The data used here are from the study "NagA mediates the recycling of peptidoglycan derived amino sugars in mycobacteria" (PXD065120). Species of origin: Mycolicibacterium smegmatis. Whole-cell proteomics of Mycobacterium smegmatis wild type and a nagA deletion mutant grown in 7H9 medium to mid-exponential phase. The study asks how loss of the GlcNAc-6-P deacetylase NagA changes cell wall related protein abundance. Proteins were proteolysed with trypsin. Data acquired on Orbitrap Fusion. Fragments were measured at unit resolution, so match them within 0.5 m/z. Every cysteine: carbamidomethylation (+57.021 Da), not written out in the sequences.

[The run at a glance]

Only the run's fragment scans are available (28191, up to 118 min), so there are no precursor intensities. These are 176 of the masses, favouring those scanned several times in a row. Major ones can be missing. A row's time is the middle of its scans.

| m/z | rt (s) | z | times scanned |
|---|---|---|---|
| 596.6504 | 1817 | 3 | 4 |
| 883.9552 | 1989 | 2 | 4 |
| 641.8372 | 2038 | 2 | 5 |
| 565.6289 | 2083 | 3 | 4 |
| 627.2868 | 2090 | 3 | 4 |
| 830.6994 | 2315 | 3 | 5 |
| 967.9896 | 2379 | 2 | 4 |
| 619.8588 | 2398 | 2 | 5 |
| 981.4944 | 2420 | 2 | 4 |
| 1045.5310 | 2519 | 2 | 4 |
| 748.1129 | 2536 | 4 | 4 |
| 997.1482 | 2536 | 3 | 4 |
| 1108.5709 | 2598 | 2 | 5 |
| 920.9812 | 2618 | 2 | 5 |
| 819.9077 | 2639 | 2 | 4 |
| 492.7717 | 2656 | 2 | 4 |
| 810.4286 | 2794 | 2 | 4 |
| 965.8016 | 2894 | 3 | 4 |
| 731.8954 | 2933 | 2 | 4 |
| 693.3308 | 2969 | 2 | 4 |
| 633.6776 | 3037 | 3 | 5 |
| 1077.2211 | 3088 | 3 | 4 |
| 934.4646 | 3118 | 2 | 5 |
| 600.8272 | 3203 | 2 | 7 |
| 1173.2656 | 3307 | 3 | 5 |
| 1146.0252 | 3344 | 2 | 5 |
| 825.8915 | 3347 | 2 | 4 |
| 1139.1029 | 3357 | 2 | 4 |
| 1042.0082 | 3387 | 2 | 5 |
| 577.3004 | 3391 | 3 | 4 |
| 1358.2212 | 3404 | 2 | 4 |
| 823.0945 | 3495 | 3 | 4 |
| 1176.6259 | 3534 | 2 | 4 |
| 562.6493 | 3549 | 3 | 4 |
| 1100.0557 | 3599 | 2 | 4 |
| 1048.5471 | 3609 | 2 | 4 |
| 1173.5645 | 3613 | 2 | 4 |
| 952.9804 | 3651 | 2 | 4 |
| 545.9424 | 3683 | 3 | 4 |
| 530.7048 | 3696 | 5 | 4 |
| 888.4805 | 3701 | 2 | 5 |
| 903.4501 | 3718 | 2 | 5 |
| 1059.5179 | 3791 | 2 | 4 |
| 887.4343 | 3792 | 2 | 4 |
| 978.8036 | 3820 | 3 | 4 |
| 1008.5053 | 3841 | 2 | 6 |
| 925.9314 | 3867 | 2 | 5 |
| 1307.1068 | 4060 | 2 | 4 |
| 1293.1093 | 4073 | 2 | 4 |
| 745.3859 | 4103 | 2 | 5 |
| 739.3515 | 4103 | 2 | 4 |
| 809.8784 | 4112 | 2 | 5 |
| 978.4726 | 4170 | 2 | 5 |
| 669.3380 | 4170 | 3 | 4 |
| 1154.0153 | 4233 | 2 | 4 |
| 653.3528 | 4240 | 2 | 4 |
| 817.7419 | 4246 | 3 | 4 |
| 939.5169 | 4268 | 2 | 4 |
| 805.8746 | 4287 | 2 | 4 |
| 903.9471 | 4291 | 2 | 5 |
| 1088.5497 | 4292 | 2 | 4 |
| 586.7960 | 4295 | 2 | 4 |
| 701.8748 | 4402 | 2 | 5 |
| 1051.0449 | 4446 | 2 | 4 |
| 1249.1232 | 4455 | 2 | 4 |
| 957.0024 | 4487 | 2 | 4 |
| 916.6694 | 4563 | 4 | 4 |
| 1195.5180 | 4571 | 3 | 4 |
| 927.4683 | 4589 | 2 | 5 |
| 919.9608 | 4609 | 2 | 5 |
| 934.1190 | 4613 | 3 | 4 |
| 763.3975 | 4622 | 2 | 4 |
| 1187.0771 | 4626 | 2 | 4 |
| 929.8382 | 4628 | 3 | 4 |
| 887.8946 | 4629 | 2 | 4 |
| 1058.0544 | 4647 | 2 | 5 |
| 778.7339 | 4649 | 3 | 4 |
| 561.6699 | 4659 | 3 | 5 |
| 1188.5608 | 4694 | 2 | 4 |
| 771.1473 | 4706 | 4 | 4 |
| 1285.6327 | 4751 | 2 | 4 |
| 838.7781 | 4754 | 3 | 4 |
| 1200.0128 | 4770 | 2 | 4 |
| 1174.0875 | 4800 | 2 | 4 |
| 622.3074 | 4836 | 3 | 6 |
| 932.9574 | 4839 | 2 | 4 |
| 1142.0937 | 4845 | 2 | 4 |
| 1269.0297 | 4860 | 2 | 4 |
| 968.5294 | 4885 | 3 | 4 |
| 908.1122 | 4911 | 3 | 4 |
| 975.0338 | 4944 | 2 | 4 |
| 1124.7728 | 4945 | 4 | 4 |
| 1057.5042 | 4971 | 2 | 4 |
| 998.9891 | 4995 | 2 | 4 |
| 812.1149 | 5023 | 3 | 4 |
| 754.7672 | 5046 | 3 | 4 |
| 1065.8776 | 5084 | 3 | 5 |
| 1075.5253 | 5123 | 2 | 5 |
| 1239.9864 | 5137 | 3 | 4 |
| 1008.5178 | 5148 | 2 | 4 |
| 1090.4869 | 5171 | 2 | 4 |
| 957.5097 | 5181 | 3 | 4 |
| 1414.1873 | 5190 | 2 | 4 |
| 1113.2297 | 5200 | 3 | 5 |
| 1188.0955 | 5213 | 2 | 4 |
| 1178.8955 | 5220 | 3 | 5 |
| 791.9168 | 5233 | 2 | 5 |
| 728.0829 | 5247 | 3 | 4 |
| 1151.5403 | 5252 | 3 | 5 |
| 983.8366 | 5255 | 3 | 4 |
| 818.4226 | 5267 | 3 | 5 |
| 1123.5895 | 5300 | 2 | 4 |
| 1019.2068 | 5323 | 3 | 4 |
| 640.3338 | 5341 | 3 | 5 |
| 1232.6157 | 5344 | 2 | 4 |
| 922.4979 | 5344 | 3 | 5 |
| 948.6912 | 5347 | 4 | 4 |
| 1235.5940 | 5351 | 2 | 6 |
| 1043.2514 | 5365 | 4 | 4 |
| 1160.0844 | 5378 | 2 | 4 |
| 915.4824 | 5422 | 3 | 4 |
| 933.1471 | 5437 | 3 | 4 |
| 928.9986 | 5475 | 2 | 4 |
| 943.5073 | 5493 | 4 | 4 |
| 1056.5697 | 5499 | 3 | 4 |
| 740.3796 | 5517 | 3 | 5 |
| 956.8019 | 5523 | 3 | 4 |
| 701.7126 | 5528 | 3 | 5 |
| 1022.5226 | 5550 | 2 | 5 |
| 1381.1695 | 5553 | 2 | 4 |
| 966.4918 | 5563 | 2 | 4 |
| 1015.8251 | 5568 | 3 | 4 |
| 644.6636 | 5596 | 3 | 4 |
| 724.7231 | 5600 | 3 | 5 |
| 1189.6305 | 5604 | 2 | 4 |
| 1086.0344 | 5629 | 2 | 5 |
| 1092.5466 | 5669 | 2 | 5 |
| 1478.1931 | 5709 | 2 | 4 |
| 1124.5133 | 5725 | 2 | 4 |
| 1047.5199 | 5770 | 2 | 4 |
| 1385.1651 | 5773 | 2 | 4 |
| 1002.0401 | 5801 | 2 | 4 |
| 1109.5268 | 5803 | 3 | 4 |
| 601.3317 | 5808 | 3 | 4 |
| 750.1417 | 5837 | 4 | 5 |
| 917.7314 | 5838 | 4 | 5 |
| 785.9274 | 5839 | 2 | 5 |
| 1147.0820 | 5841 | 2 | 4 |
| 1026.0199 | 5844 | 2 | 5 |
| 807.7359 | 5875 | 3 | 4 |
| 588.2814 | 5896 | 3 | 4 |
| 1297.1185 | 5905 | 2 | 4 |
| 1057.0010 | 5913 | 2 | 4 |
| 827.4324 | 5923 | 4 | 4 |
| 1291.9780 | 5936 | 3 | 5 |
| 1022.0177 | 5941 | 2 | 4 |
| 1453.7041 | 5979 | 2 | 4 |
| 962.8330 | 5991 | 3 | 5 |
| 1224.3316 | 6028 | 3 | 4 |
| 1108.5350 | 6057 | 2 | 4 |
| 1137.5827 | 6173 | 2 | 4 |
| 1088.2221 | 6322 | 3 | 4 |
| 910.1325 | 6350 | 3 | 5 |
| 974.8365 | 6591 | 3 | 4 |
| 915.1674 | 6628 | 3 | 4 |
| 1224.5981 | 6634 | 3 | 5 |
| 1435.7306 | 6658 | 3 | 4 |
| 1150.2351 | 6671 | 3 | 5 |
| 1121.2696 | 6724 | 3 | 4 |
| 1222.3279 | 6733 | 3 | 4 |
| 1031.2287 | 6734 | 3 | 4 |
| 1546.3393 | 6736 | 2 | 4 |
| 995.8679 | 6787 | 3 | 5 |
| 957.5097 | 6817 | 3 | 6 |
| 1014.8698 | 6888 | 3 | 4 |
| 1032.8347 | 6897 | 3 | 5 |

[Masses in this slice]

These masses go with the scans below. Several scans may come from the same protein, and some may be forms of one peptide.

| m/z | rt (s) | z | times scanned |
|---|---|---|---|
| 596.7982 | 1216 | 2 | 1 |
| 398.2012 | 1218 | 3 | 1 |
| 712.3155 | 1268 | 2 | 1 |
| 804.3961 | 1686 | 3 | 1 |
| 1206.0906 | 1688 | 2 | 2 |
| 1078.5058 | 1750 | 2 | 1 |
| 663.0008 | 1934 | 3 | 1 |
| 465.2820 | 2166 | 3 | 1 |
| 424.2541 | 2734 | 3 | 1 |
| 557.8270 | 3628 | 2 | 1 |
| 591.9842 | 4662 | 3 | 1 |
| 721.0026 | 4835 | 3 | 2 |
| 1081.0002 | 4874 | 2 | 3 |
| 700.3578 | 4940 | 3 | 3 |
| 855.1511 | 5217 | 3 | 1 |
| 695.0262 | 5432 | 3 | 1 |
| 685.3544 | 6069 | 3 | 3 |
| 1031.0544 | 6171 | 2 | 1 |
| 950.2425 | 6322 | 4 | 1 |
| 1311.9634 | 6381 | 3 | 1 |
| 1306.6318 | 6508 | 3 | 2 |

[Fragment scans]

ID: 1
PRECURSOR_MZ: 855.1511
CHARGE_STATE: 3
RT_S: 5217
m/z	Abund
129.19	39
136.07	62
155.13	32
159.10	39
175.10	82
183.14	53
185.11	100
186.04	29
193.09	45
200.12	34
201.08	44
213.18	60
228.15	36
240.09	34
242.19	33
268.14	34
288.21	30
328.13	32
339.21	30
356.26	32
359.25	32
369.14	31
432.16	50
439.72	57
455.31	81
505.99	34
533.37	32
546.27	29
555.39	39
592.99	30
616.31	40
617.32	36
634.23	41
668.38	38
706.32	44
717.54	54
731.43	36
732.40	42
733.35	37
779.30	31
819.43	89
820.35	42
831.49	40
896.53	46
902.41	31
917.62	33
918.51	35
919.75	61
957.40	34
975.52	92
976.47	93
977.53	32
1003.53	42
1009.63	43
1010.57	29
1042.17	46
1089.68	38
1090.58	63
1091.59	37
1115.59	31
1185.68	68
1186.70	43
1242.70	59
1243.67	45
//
Likeliest peptide: KAGVVPGSSILIAGAGPIGVICAQTAR - 0.99
Protein: Alcohol dehydrogenase GroES-like protein (MSMEI_3521, I7GBQ6)
Ion assignments:
b3(2+): 129.19
y1: 175.10
b2: 200.12
y2-H2O or b5(2+): 228.15
b4: 356.26
b5: 455.31
y5: 546.27
y6: 706.32
y7: 819.43
y7 isotope: 820.35
b10: 896.53
y8: 918.51
y9: 975.52
b11 or b22(2+): 1009.63
y11: 1185.68
y11 isotope: 1186.70
y12: 1242.70
y12 isotope: 1243.67

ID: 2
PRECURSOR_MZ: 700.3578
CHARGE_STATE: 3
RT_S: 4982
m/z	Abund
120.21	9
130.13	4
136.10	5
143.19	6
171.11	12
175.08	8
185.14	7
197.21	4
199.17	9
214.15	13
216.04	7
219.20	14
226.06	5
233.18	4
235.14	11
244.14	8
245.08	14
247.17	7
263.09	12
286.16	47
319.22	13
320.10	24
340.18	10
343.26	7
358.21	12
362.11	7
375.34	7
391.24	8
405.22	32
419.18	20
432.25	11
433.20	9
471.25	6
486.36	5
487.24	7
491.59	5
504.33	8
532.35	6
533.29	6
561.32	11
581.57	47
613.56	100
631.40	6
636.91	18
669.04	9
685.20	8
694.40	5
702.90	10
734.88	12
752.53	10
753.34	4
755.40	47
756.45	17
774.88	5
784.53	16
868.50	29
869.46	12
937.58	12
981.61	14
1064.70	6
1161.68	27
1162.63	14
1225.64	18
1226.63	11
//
Likeliest peptide: IGDFVVNEPM[+15.9949]ILGHELSGR - 0.99
Protein: Alcohol dehydrogenase GroES-like protein (MSMEI_3521, I7GBQ6)
Ion assignments:
immonium F: 120.21
a2: 143.19
b2: 171.11
y1: 175.08
y2-H2O: 214.15
b3: 286.16
y3: 319.22
a4: 405.22
y4: 432.25
b9(2+): 486.36
y9(2+): 491.59
a5: 504.33
b5: 532.35
y5: 561.32
y11(2+): 613.56
b6: 631.40
y12-H2O(2+): 669.04
precursor-H2O(3+): 694.40
y13(2+): 734.88
y7: 755.40
y7 isotope: 756.45
y14(2+): 784.53
y8: 868.50
y8 isotope: 869.46
y9: 981.61
y11: 1225.64
y11 isotope: 1226.63

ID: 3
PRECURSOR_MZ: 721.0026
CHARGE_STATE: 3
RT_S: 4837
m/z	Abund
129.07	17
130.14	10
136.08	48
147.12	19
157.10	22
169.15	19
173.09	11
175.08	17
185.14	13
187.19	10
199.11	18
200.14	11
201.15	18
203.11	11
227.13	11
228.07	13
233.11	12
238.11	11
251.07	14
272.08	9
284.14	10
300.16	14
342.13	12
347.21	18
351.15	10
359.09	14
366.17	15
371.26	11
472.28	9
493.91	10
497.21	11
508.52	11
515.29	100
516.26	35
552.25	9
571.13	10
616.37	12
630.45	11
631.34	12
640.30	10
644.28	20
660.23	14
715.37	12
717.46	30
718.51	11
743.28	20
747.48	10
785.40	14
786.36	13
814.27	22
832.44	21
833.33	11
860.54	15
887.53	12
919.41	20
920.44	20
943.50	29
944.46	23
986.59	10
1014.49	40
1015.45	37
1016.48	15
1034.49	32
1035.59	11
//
Likeliest peptide: YDLDHVAEALDSDSDPASLK - 0.99
Protein: Alcohol dehydrogenase GroES-like protein (MSMEI_3521, I7GBQ6)
Ion assignments:
y1-H2O: 129.07
immonium Y: 136.08
y1: 147.12
a2: 251.07
y3: 347.21
b8(2+): 472.28
y5: 515.29
y5 isotope: 516.26
y6: 630.45
b5: 644.28
y7: 717.46
y7 isotope: 718.51
b6: 743.28
y8: 832.44
y8 isotope: 833.33
y9: 919.41
b8: 943.50
b9: 1014.49
y10: 1034.49
y10 isotope: 1035.59

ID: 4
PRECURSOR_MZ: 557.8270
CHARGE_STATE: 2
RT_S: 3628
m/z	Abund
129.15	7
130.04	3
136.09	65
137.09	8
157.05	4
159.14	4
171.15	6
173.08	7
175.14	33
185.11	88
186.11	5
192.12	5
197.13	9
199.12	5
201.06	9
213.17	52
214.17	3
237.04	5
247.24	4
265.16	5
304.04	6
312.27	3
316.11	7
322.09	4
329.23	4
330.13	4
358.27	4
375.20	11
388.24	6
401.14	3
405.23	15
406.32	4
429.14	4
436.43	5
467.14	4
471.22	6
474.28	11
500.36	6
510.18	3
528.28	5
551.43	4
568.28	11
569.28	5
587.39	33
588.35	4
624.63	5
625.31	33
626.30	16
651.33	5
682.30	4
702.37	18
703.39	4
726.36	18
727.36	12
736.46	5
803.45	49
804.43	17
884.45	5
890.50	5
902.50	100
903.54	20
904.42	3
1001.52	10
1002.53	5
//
Likeliest peptide: IVVTDLVAER - 0.99
Protein: Alcohol dehydrogenase GroES-like protein (MSMEI_3521, I7GBQ6)
Ion assignments:
y1-H2O: 157.05
y1: 175.14
a2: 185.11
b2: 213.17
y2: 304.04
b3: 312.27
y3-NH3: 358.27
y3: 375.20
y4: 474.28
a5: 500.36
b5: 528.28
y5: 587.39
y5 isotope: 588.35
y6: 702.37
y6 isotope: 703.39
y7: 803.45
y7 isotope: 804.43
y8-H2O: 884.45
y8: 902.50
y8 isotope: 903.54
y9: 1001.52
y9 isotope: 1002.53

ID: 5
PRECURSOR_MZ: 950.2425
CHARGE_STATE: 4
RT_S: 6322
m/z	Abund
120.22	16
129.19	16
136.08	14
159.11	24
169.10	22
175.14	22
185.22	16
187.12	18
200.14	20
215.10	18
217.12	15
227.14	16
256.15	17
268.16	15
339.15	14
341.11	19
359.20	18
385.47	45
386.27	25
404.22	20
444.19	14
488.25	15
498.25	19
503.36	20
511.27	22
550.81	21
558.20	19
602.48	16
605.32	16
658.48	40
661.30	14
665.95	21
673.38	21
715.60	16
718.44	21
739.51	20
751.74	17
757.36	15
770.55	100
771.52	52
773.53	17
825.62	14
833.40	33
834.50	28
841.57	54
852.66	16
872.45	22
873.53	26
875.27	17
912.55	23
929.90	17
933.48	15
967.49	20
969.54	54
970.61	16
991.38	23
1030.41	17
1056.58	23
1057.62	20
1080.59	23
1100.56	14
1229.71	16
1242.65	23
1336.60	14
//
Likeliest peptide: FGATEVLDPAVDDVAALDPKVDAFVDASGAAPAVVSGIK - 0.90
Protein: Alcohol dehydrogenase GroES-like protein (MSMEI_3521, I7GBQ6)
Ion assignments:
y3(2+): 159.11
b2-H2O: 187.12
b4-H2O: 359.20
y4: 404.22
b5-H2O: 488.25
y5: 503.36
y6: 602.48
b6: 605.32
y7: 673.38
b7: 718.44
y8: 770.55
y8 isotope: 771.52
b8: 833.40
y9: 841.57
y10: 912.55
y29(3+): 933.48
y11: 969.54
y11 isotope: 970.61
y12: 1056.58
b11: 1100.56
y14: 1242.65

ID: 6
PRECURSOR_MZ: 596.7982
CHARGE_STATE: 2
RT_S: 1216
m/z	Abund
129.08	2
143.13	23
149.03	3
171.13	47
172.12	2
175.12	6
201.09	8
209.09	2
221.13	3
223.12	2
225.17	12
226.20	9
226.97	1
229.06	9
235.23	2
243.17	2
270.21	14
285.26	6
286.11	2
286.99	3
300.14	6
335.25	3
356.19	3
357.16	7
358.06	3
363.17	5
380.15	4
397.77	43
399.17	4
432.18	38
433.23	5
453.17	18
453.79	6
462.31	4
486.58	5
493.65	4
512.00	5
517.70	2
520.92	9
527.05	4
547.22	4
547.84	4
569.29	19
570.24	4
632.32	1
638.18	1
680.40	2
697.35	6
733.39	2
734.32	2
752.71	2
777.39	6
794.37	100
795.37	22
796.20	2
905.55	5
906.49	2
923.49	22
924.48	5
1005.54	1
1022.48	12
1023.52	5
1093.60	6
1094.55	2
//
Likeliest peptide: VAVEPQHPCR - 0.99
Protein: Alcohol dehydrogenase GroES-like protein (MSMEI_3521, I7GBQ6)
Ion assignments:
a2: 143.13
b2: 171.13
y1: 175.12
b3: 270.21
y2: 335.25
y6(2+): 397.77
b4: 399.17
y3: 432.18
y3 isotope: 433.23
y7-H2O(2+): 453.17
y7(2+): 462.31
y4: 569.29
y4 isotope: 570.24
y5: 697.35
y6-NH3: 777.39
y6: 794.37
y6 isotope: 795.37
y7-H2O: 905.55
y7: 923.49
y7 isotope: 924.48
y8: 1022.48
y8 isotope: 1023.52
y9: 1093.60
y9 isotope: 1094.55

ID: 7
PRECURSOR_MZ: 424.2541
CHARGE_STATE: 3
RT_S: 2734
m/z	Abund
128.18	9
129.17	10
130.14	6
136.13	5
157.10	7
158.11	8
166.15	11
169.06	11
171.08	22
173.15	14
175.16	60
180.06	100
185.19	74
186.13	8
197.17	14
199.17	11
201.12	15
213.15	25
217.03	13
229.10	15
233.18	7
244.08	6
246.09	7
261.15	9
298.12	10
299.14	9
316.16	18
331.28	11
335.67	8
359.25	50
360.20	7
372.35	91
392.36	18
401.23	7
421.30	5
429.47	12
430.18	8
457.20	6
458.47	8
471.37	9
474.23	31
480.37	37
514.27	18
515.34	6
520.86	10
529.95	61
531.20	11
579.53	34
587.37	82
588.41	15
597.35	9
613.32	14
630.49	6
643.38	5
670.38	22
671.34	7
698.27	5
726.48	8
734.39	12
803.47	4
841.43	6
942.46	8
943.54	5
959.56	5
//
Compared with scan 4, this peptide measures about 156.10 Da heavier. The peaks in common include that scan's b2 and y1. Shifted by that mass: scan 4's y4 to 630.49 (y5 here), y7 to 959.56 (y8 here).
Likeliest peptide: IVVTDLVAERR - 0.99
Protein: Alcohol dehydrogenase GroES-like protein (MSMEI_3521, I7GBQ6)
Ion assignments:
y1-NH3: 158.11
y2(2+): 166.15
y1: 175.16
a2: 185.19
b2: 213.15
y5(2+): 316.16
y2: 331.28
y6(2+): 372.35
y8(2+): 480.37
y4-NH3: 514.27
y4-NH3 isotope: 515.34
y9-H2O(2+): 520.86
y9(2+): 529.95
y10(2+): 579.53
y5: 630.49
y7-NH3: 841.43
y8: 959.56

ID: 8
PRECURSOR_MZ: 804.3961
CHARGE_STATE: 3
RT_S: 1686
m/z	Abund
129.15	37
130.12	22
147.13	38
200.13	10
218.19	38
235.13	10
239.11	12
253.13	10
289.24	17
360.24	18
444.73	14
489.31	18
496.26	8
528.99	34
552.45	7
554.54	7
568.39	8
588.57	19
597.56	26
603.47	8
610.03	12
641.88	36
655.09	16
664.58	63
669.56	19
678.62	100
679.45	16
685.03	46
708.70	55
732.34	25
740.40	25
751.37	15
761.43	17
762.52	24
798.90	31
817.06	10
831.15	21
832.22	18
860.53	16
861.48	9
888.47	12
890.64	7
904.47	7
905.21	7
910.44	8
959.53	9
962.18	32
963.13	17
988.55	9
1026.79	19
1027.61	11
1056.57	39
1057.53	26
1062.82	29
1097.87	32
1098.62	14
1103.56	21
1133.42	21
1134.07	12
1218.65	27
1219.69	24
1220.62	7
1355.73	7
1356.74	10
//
Likeliest peptide: VREFSAAVKDDHPAHFDEAAAK - 0.99
Protein: UPF0336 protein MSMEG_0948 (MSMEG_0948, A0QR13)
Ion assignments:
y1: 147.13
y2-H2O: 200.13
y2: 218.19
b2-NH3: 239.11
y3: 289.24
y4: 360.24
y8(2+): 444.73
y5: 489.31
y10(2+): 528.99
b10(2+): 552.45
b15(3+): 554.54
y11(2+): 597.56
b16(3+): 603.47
b11(2+): 610.03
b17(3+): 641.88
y12(2+): 655.09
b12-H2O(2+): 669.56
b12(2+): 678.62
b18(3+): 685.03
b19(3+): 708.70
b20(3+): 732.34
y7: 751.37
b7: 761.43
b14(2+): 762.52
y15-H2O(2+): 817.06
b15(2+): 831.15
b8: 860.53
y8: 888.47
b16(2+): 904.47
y9: 959.53
b17(2+): 962.18
b9: 988.55
b18(2+): 1026.79
y10: 1056.57
y10 isotope: 1057.53
b20(2+): 1097.87
b10: 1103.56
b21(2+): 1133.42
b11: 1218.65
b11 isotope: 1219.69
b12: 1355.73

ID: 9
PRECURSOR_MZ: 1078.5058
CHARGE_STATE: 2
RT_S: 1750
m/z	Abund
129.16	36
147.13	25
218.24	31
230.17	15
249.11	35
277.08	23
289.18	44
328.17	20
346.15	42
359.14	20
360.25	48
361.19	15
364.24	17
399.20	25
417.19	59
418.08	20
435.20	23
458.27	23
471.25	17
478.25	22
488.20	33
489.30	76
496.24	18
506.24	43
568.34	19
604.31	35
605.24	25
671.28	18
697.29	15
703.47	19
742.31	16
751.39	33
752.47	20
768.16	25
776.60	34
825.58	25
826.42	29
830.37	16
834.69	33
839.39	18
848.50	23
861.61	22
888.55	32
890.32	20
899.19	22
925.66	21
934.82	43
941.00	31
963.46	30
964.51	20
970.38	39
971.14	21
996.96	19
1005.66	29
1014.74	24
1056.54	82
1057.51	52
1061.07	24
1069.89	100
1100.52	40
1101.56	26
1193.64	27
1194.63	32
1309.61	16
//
Relative to scan 8, this peptide measures about 255.17 Da lighter. Recurring here: that scan's y1, y2, y3, y4, y5, y7, y8 and y10. Shifted by that mass: that scan's b7 to 506.24 (b5 here), b10 to 848.50 (b8 here), b11 to 963.46 (b9 here), b12 to 1100.52 (b10 here).
Likeliest peptide: EFSAAVKDDHPAHFDEAAAK - 0.99
Protein: UPF0336 protein MSMEG_0948 (MSMEG_0948, A0QR13)
Ion assignments:
y1-H2O: 129.16
y1: 147.13
y2: 218.24
a2: 249.11
b2: 277.08
y3: 289.18
b3-H2O: 346.15
y4: 360.25
y4 isotope: 361.19
b3: 364.24
b4-H2O: 417.19
b4-H2O isotope: 418.08
b4: 435.20
y5-H2O: 471.25
a5: 478.25
b5-H2O: 488.20
y5: 489.30
b5: 506.24
y6: 604.31
b13(2+) or y13-H2O(2+): 703.47
y7: 751.39
y7 isotope: 752.47
y14(2+): 776.60
b8-H2O: 830.37
b8: 848.50
y16(2+): 861.61
y8: 888.55
b9: 963.46
b9 isotope: 964.51
y10: 1056.54
y10 isotope: 1057.51
precursor-H2O(2+): 1069.89
b10: 1100.52
b10 isotope: 1101.56
y11: 1193.64

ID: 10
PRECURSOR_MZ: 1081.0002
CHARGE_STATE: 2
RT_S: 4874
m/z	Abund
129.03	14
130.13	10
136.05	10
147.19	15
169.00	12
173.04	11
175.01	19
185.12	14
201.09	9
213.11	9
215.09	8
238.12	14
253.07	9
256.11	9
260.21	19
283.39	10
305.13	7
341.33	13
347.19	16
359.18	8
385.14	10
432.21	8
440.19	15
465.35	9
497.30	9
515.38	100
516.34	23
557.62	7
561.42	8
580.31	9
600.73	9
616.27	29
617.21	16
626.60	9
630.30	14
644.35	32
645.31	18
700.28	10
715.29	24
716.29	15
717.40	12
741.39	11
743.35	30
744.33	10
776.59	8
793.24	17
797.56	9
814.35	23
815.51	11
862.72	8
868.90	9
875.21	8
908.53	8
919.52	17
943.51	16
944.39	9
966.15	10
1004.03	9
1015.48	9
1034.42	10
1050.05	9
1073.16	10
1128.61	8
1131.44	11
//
Same neutral mass as scan 3, in a different charge state. The peaks in common include that scan's b6, b8, y1, y3, y5, y6, y9 and y10.
Likeliest peptide: YDLDHVAEALDSDSDPASLK - 0.99
Protein: Alcohol dehydrogenase GroES-like protein (MSMEI_3521, I7GBQ6)
Ion assignments:
y1-H2O: 129.03
y1: 147.19
y2: 260.21
y3: 347.19
y5-H2O: 497.30
y5: 515.38
y5 isotope: 516.34
a5: 616.27
y6: 630.30
b5: 644.35
b5 isotope: 645.31
y7-NH3: 700.28
a6: 715.29
b6: 743.35
b6 isotope: 744.33
b7: 814.35
b7 isotope: 815.51
y9: 919.52
b8: 943.51
b8 isotope: 944.39
y10: 1034.42

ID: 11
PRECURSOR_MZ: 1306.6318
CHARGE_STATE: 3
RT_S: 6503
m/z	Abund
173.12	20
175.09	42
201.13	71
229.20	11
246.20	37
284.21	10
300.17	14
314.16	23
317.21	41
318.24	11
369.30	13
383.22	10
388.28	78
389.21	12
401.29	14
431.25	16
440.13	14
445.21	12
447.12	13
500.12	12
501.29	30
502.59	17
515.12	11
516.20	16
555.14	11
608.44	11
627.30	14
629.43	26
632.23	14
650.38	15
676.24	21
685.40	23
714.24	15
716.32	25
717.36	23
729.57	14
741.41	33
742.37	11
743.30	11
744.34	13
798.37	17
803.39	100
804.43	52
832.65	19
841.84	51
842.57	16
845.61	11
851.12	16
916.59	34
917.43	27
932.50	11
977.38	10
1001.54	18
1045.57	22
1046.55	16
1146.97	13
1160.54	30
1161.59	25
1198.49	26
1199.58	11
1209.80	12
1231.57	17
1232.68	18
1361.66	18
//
Likeliest peptide: AEVTDDDGKPVATSIVTMLGEAEIDEADEISSQIAAAR - 0.99
Protein: UPF0336 protein MSMEG_0948 (MSMEG_0948, A0QR13)
Ion assignments:
a2: 173.12
y1: 175.09
b2: 201.13
y2: 246.20
b3: 300.17
y3: 317.21
b4-H2O: 383.22
y4: 388.28
y4 isotope: 389.21
b4: 401.29
y5: 501.29
b5: 516.20
y6: 629.43
b13(2+): 650.38
y7: 716.32
y8 or b8: 803.39
y9: 916.59
y10: 1045.57
y10 isotope: 1046.55
y11 or y22(2+): 1160.54
b12: 1198.49
b12 isotope: 1199.58
y12: 1231.57

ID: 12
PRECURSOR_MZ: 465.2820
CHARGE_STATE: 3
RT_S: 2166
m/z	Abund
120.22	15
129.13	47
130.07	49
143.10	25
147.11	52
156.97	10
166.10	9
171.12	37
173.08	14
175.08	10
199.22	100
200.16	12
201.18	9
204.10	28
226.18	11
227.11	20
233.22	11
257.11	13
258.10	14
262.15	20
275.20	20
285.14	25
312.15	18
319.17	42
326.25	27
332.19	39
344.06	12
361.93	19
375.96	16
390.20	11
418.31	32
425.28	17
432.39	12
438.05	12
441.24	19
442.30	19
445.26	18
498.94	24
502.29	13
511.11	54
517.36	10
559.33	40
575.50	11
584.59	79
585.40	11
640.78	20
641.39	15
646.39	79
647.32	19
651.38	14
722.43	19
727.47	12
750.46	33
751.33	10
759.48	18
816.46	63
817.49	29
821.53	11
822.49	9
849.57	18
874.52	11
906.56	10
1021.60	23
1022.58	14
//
Likeliest peptide: LIFHRPIVVGDK - 0.99
Protein: UPF0336 protein MSMEG_0948 (MSMEG_0948, A0QR13)
Ion assignments:
immonium F: 120.22
y1-H2O: 129.13
y1-NH3: 130.07
y1: 147.11
a2: 199.22
b2: 227.11
y2: 262.15
y3: 319.17
y10(3+): 390.20
y4: 418.31
y8(2+): 442.30
y9(2+): 511.11
y5: 517.36
y10(2+): 584.59
y7: 727.47

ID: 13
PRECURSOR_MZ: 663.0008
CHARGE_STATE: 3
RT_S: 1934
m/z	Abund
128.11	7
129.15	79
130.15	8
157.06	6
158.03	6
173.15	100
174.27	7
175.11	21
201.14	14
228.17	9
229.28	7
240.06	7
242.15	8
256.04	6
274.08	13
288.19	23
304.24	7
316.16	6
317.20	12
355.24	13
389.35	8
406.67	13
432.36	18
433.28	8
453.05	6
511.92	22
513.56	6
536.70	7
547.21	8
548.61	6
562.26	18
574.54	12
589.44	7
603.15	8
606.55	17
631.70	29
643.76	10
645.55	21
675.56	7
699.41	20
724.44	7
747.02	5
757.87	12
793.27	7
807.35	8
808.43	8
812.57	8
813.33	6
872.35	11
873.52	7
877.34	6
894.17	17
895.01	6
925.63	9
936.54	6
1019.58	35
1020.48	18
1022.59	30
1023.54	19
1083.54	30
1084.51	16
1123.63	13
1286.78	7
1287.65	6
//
Likeliest peptide: SIDGTVQYTPLHKDDAAR - 0.99
Protein: Ribosomal-protein-alanine acetyltransferase (rimI, A0QSS0)
Ion assignments:
y1-H2O: 157.06
y1-NH3: 158.03
a2: 173.15
y1: 175.11
b2: 201.14
y2-H2O: 228.17
y5(2+): 274.08
a3: 288.19
b3: 316.16
y3: 317.20
b4-H2O: 355.24
y7(2+): 406.67
y4: 432.36
y9(2+): 511.92
y5: 547.21
y10(2+): 562.26
y11(2+): 643.76
y13(2+): 757.87
y7: 812.57
y16(2+): 894.17
y8: 925.63
y9: 1022.59
y9 isotope: 1023.54
y10: 1123.63
y11: 1286.78
y11 isotope: 1287.65

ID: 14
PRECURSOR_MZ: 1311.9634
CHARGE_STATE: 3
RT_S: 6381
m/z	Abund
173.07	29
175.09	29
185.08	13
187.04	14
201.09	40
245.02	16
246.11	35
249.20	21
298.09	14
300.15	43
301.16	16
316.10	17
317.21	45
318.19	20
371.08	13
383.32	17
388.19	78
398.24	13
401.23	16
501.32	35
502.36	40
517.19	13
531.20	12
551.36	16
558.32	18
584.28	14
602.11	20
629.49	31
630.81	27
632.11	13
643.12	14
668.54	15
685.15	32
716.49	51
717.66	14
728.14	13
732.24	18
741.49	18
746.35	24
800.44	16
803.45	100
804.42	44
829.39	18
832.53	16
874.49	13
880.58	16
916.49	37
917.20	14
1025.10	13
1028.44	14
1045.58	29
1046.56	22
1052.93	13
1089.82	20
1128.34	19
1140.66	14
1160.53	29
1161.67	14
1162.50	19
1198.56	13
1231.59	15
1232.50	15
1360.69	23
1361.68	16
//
Against scan 11, this peptide measures about 15.99 Da heavier. Shared peaks include scan 11's y3, y4, y5, y6, y7, y9, y10 and y12.
Likeliest peptide: AEVTDDDGKPVATSIVTM[+15.9949]LGEAEIDEADEISSQIAAAR - 0.99
Protein: UPF0336 protein MSMEG_0948 (MSMEG_0948, A0QR13)
Ion assignments:
a2: 173.07
y1: 175.09
b2: 201.09
y2: 246.11
b3: 300.15
y3: 317.21
y4: 388.19
b4: 401.23
y5: 501.32
y6: 629.49
y7: 716.49
y7 isotope: 717.66
b7: 746.35
y8: 803.45
y8 isotope: 804.42
y9: 916.49
b10: 1028.44
y10: 1045.58
y10 isotope: 1046.56
y11: 1160.53
y11 isotope: 1161.67
b12: 1198.56
y12: 1231.59
y12 isotope: 1232.50
y13: 1360.69
y13 isotope: 1361.68

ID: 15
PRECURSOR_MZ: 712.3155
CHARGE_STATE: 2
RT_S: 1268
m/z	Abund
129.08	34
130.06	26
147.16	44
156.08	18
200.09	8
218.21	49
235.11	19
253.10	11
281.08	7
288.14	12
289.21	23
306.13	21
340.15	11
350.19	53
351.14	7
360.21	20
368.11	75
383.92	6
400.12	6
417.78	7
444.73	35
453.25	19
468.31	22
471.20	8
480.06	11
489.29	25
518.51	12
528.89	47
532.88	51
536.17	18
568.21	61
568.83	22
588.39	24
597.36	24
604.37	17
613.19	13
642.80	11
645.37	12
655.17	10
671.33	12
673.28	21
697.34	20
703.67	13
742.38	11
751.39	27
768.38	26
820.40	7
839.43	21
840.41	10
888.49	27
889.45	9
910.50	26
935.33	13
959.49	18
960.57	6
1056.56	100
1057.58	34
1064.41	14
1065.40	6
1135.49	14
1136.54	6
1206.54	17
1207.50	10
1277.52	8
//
Compared with scan 9, the neutral mass is about 732.38 Da lighter. The peaks in common include that scan's y2, y3, y4, y5, y6, y7, y8 and y10. Moved by the same mass: scan 9's b10 to 368.11 (b3 here).
Likeliest peptide: DDHPAHFDEAAAK - 0.99
Protein: UPF0336 protein MSMEG_0948 (MSMEG_0948, A0QR13)
Ion assignments:
y1-H2O: 129.08
y1: 147.16
y2-H2O: 200.09
y2: 218.21
y3: 289.21
a3: 340.15
b3-H2O: 350.19
y4: 360.21
b3: 368.11
y8(2+): 444.73
b8(2+): 468.31
y5: 489.29
y10(2+): 528.89
b9(2+): 532.88
b5: 536.17
b10(2+): 568.21
y11(2+): 597.36
y6: 604.37
b6: 673.28
precursor-H2O(2+): 703.67
y7: 751.39
b7: 820.40
y8: 888.49
y8 isotope: 889.45
b8: 935.33
y9: 959.49
y9 isotope: 960.57
y10: 1056.56
y10 isotope: 1057.58
b9: 1064.41
b9 isotope: 1065.40
b10: 1135.49
b10 isotope: 1136.54
b11: 1206.54
b11 isotope: 1207.50
b12: 1277.52

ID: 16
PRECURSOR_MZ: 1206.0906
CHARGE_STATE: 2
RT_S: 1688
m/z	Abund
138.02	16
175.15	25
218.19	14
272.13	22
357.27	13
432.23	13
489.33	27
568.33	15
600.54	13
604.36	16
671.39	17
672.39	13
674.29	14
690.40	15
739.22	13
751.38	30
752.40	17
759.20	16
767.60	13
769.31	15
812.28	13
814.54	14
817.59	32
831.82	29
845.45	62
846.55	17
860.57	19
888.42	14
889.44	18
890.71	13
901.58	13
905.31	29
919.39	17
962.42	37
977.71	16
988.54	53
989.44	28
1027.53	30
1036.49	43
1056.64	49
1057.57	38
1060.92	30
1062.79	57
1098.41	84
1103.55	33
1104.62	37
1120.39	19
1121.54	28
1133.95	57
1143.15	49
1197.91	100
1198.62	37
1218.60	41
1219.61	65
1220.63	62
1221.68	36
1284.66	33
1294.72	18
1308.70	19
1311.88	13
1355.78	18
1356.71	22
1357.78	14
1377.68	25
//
Same neutral mass as scan 8, at another charge and at about the same time. The peaks in common include scan 8's b10, b11, b12, y2, y5, y7, y8 and y10.
Likeliest peptide: VREFSAAVKDDHPAHFDEAAAK - 0.99
Protein: UPF0336 protein MSMEG_0948 (MSMEG_0948, A0QR13)
Ion assignments:
y2: 218.19
y3-NH3: 272.13
a3: 357.27
y5: 489.33
y6: 604.36
b6: 690.40
y7: 751.38
y7 isotope: 752.40
b8: 860.57
y8: 888.42
b9: 988.54
b9 isotope: 989.44
y10: 1056.64
y10 isotope: 1057.57
b10: 1103.55
precursor-NH3(2+): 1197.91
b11: 1218.60
y12: 1308.70
b12: 1355.78

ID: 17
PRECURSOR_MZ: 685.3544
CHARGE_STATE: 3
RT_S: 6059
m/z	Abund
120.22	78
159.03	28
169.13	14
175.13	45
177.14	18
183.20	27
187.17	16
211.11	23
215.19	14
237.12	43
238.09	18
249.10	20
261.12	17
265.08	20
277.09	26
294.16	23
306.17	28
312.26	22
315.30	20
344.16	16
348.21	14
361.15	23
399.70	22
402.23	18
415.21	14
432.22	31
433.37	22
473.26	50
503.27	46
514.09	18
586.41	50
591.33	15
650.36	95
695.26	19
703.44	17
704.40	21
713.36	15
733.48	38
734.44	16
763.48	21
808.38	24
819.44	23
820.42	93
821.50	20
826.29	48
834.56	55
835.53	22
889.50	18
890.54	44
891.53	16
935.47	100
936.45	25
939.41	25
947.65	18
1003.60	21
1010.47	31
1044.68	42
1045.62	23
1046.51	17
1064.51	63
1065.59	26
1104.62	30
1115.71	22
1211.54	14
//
Likeliest peptide: ECGHDNLIAPLTFLAVAGR - 0.99
Protein: UPF0336 protein MSMEG_0948 (MSMEG_0948, A0QR13)
Ion assignments:
immonium F: 120.22
y1: 175.13
y5(2+): 237.12
y4: 402.23
y5: 473.26
y6: 586.41
b6-H2O: 695.26
b6: 713.36
y7: 733.48
y7 isotope: 734.44
b7-H2O: 808.38
b7: 826.29
y8: 834.56
y8 isotope: 835.53
b8: 939.41
y9: 947.65
b9: 1010.47
y10: 1044.68
y10 isotope: 1045.62
y11: 1115.71

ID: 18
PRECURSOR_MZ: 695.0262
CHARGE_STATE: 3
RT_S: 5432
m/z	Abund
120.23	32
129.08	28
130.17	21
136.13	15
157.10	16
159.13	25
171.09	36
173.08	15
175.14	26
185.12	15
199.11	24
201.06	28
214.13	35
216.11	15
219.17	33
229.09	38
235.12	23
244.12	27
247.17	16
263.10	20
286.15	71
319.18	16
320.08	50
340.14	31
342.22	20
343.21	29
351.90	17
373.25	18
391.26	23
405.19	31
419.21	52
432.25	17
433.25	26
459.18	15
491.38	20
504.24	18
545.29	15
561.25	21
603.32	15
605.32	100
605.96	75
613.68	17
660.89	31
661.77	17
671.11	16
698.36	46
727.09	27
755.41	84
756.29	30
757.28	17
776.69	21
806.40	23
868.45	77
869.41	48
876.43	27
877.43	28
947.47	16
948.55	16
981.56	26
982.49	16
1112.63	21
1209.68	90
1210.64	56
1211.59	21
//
Against scan 2, the neutral mass is about 15.99 Da lighter. Shared peaks include that scan's y1, y3, y4, y5, y7, y8, y9 and y9(2+). Shifted by that mass, divided by the ion's charge: that scan's y11 to 1209.68, y11(2+) to 605.32, y13(2+) to 727.09, y14(2+) to 776.69.
Likeliest peptide: IGDFVVNEPMILGHELSGR - 0.99
Protein: Alcohol dehydrogenase GroES-like protein (MSMEI_3521, I7GBQ6)
Ion assignments:
immonium F: 120.23
y1-H2O: 157.10
b2: 171.09
y1: 175.14
y2-H2O: 214.13
b3: 286.15
y3: 319.18
y4: 432.25
b4: 433.25
y9(2+): 491.38
a5: 504.24
y5: 561.25
a6: 603.32
y11(2+): 605.32
y6: 698.36
y13(2+): 727.09
y7: 755.41
y7 isotope: 756.29
y14(2+): 776.69
y8: 868.45
y8 isotope: 869.41
y9: 981.56
y9 isotope: 982.49
y10: 1112.63
y11: 1209.68
y11 isotope: 1210.64

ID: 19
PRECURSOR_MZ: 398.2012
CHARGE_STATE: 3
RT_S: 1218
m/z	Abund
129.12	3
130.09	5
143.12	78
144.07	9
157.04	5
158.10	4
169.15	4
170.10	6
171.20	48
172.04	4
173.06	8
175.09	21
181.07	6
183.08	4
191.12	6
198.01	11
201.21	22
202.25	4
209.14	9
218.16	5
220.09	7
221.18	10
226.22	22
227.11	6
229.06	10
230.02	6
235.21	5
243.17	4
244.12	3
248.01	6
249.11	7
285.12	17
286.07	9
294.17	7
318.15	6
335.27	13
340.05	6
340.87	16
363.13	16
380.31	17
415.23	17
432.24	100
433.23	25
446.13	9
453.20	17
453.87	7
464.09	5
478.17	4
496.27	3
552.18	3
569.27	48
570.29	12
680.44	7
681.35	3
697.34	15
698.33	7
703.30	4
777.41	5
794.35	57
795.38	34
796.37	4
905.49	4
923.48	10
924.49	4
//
Same neutral mass as scan 6, in a different charge state and at about the same time. The peaks in common include scan 6's b2, y1, y2, y3, y4, y5, y6 and y7.
Likeliest peptide: VAVEPQHPCR - 0.99
Protein: Alcohol dehydrogenase GroES-like protein (MSMEI_3521, I7GBQ6)
Ion assignments:
a2: 143.12
b2: 171.20
y1: 175.09
y4(2+): 285.12
y2-NH3: 318.15
y2: 335.27
y3-NH3: 415.23
y3: 432.24
y3 isotope: 433.23
y7-H2O(2+): 453.20
b5: 496.27
y4: 569.27
y4 isotope: 570.29
y5: 697.34
y5 isotope: 698.33
y6-NH3: 777.41
y6: 794.35
y6 isotope: 795.38
y7: 923.48
y7 isotope: 924.49

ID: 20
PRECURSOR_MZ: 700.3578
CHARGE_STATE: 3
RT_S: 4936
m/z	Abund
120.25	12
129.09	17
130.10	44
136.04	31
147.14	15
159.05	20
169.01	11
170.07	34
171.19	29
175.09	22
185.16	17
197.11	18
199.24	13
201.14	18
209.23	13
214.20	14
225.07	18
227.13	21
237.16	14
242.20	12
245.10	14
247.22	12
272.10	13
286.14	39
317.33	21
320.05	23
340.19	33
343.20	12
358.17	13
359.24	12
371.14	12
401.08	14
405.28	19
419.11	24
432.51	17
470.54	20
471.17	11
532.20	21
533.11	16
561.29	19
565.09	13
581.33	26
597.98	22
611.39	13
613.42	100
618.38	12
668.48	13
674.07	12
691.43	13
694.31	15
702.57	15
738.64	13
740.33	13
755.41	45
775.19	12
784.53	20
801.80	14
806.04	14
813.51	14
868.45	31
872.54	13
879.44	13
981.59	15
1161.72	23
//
Same precursor as scan 2. Recurring here: scan 2's b5, y1, y5, y7, y8, y9, y11(2+) and y14(2+).
Likeliest peptide: IGDFVVNEPM[+15.9949]ILGHELSGR - 0.99
Protein: Alcohol dehydrogenase GroES-like protein (MSMEI_3521, I7GBQ6)
Ion assignments:
y1: 175.09
b3: 286.14
b5: 532.20
y5: 561.29
y10(2+): 565.09
y11(2+): 613.42
precursor-H2O(3+): 694.31
y7: 755.41
y14(2+): 784.53
y8: 868.45
y9: 981.59

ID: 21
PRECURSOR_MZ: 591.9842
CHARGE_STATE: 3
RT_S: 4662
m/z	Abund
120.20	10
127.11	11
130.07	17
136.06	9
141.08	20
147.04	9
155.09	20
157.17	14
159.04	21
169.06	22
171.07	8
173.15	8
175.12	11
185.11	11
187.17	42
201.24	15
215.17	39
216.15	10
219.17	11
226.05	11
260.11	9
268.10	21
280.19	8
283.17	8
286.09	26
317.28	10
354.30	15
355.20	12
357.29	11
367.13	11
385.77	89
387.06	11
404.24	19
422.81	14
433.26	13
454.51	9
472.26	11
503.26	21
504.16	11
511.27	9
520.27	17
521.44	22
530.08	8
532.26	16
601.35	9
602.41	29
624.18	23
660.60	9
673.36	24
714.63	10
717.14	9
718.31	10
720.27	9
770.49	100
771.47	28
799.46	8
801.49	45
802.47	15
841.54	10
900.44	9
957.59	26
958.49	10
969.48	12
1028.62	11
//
Compared with scan 5, the neutral mass is about 2024.01 Da lighter. Recurring here: scan 5's y4, y6, y7, y8, y9 and y11.
Likeliest peptide: VDAFVDASGAAPAVVSGIK - 0.99
Protein: Alcohol dehydrogenase GroES-like protein (MSMEI_3521, I7GBQ6)
Ion assignments:
immonium F: 120.20
y1-NH3: 130.07
y1: 147.04
a2: 187.17
b2: 215.17
y2: 260.11
b3-H2O: 268.10
b3: 286.09
y3: 317.28
y8(2+): 385.77
y4: 404.24
b9-H2O(2+): 422.81
b4: 433.26
b5: 532.26
y6: 602.41
y7: 673.36
b7: 718.31
y8: 770.49
y8 isotope: 771.47
y9: 841.54
y11: 969.48

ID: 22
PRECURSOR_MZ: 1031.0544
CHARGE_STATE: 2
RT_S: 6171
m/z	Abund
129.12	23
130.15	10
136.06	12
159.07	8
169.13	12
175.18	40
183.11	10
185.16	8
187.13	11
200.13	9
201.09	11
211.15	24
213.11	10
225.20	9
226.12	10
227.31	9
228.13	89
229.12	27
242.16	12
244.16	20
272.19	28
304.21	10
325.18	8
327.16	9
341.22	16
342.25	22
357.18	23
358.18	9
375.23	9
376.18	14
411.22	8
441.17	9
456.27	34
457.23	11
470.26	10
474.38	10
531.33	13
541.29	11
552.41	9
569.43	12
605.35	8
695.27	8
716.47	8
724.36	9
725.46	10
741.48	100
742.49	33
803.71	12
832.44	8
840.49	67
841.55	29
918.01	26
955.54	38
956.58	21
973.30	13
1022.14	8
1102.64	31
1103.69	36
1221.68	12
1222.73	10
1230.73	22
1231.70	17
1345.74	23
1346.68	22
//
Likeliest peptide: VQLDLFDKFDVPINLER - 0.99
Protein: UPF0336 protein MSMEG_0948 (MSMEG_0948, A0QR13)
Ion assignments:
y1: 175.18
a2: 200.13
b2-NH3: 211.15
b2: 228.13
y2: 304.21
b3: 341.22
b4: 456.27
b4 isotope: 457.23
y4: 531.33
a5: 541.29
b5-NH3: 552.41
b5: 569.43
b6: 716.47
y6: 741.48
y6 isotope: 742.49
y13(2+): 803.71
y7: 840.49
y7 isotope: 841.55
y8: 955.54
y8 isotope: 956.58
precursor-H2O(2+): 1022.14
y9: 1102.64
b10: 1221.68
b10 isotope: 1222.73
y10: 1230.73
y10 isotope: 1231.70
y11: 1345.74
y11 isotope: 1346.68

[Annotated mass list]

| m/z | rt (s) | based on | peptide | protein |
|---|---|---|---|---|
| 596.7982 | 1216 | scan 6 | VAVEPQHPCR | Alcohol dehydrogenase GroES-like protein (I7GBQ6) |
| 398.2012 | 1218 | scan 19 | VAVEPQHPCR | Alcohol dehydrogenase GroES-like protein (I7GBQ6) |
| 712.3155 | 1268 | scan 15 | DDHPAHFDEAAAK | UPF0336 protein MSMEG_0948 (A0QR13) |
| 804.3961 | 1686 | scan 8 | VREFSAAVKDDHPAHFDEAAAK | UPF0336 protein MSMEG_0948 (A0QR13) |
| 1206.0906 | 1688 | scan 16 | VREFSAAVKDDHPAHFDEAAAK | UPF0336 protein MSMEG_0948 (A0QR13) |
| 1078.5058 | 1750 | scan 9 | EFSAAVKDDHPAHFDEAAAK | UPF0336 protein MSMEG_0948 (A0QR13) |
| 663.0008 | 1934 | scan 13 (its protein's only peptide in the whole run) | SIDGTVQYTPLHKDDAAR | rimI (rests on one peptide) |
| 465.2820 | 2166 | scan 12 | LIFHRPIVVGDK | UPF0336 protein MSMEG_0948 (A0QR13) |
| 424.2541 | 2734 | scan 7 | IVVTDLVAERR | Alcohol dehydrogenase GroES-like protein (I7GBQ6) |
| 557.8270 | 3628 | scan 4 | IVVTDLVAER | Alcohol dehydrogenase GroES-like protein (I7GBQ6) |
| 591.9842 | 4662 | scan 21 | VDAFVDASGAAPAVVSGIK | Alcohol dehydrogenase GroES-like protein (I7GBQ6) |
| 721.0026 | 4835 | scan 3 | YDLDHVAEALDSDSDPASLK | Alcohol dehydrogenase GroES-like protein (I7GBQ6) |
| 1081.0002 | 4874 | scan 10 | YDLDHVAEALDSDSDPASLK | Alcohol dehydrogenase GroES-like protein (I7GBQ6) |
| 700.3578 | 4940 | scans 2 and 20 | IGDFVVNEPM[+15.9949]ILGHELSGR | Alcohol dehydrogenase GroES-like protein (I7GBQ6) |
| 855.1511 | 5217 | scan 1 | KAGVVPGSSILIAGAGPIGVICAQTAR | Alcohol dehydrogenase GroES-like protein (I7GBQ6) |
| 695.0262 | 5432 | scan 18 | IGDFVVNEPMILGHELSGR | Alcohol dehydrogenase GroES-like protein (I7GBQ6) |
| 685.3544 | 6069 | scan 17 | ECGHDNLIAPLTFLAVAGR | UPF0336 protein MSMEG_0948 (A0QR13) |
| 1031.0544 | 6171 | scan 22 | VQLDLFDKFDVPINLER | UPF0336 protein MSMEG_0948 (A0QR13) |
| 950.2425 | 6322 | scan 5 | FGATEVLDPAVDDVAALDPKVDAFVDASGAAPAVVSGIK | Alcohol dehydrogenase GroES-like protein (I7GBQ6) |
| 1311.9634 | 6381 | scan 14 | AEVTDDDGKPVATSIVTM[+15.9949]LGEAEIDEADEISSQIAAAR | UPF0336 protein MSMEG_0948 (A0QR13) |
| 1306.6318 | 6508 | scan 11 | AEVTDDDGKPVATSIVTMLGEAEIDEADEISSQIAAAR | UPF0336 protein MSMEG_0948 (A0QR13) |

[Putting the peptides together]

- Scans 1, 2, 3, 4, 5, 6, 7, 10, 18, 19, 20 and 21: 8 peptides of Alcohol dehydrogenase GroES-like protein (MSMEI_3521, I7GBQ6). These scans cover residues 83-101, 118-127, 193-219, 226-236, 242-280 and 344-363 of its 369 residues.
- Scans 8, 9, 11, 12, 14, 15, 16, 17 and 22: 7 peptides of UPF0336 protein MSMEG_0948 (MSMEG_0948, A0QR13). These scans cover residues 25-65, 67-83, 91-102 and 125-162 of its 177 residues.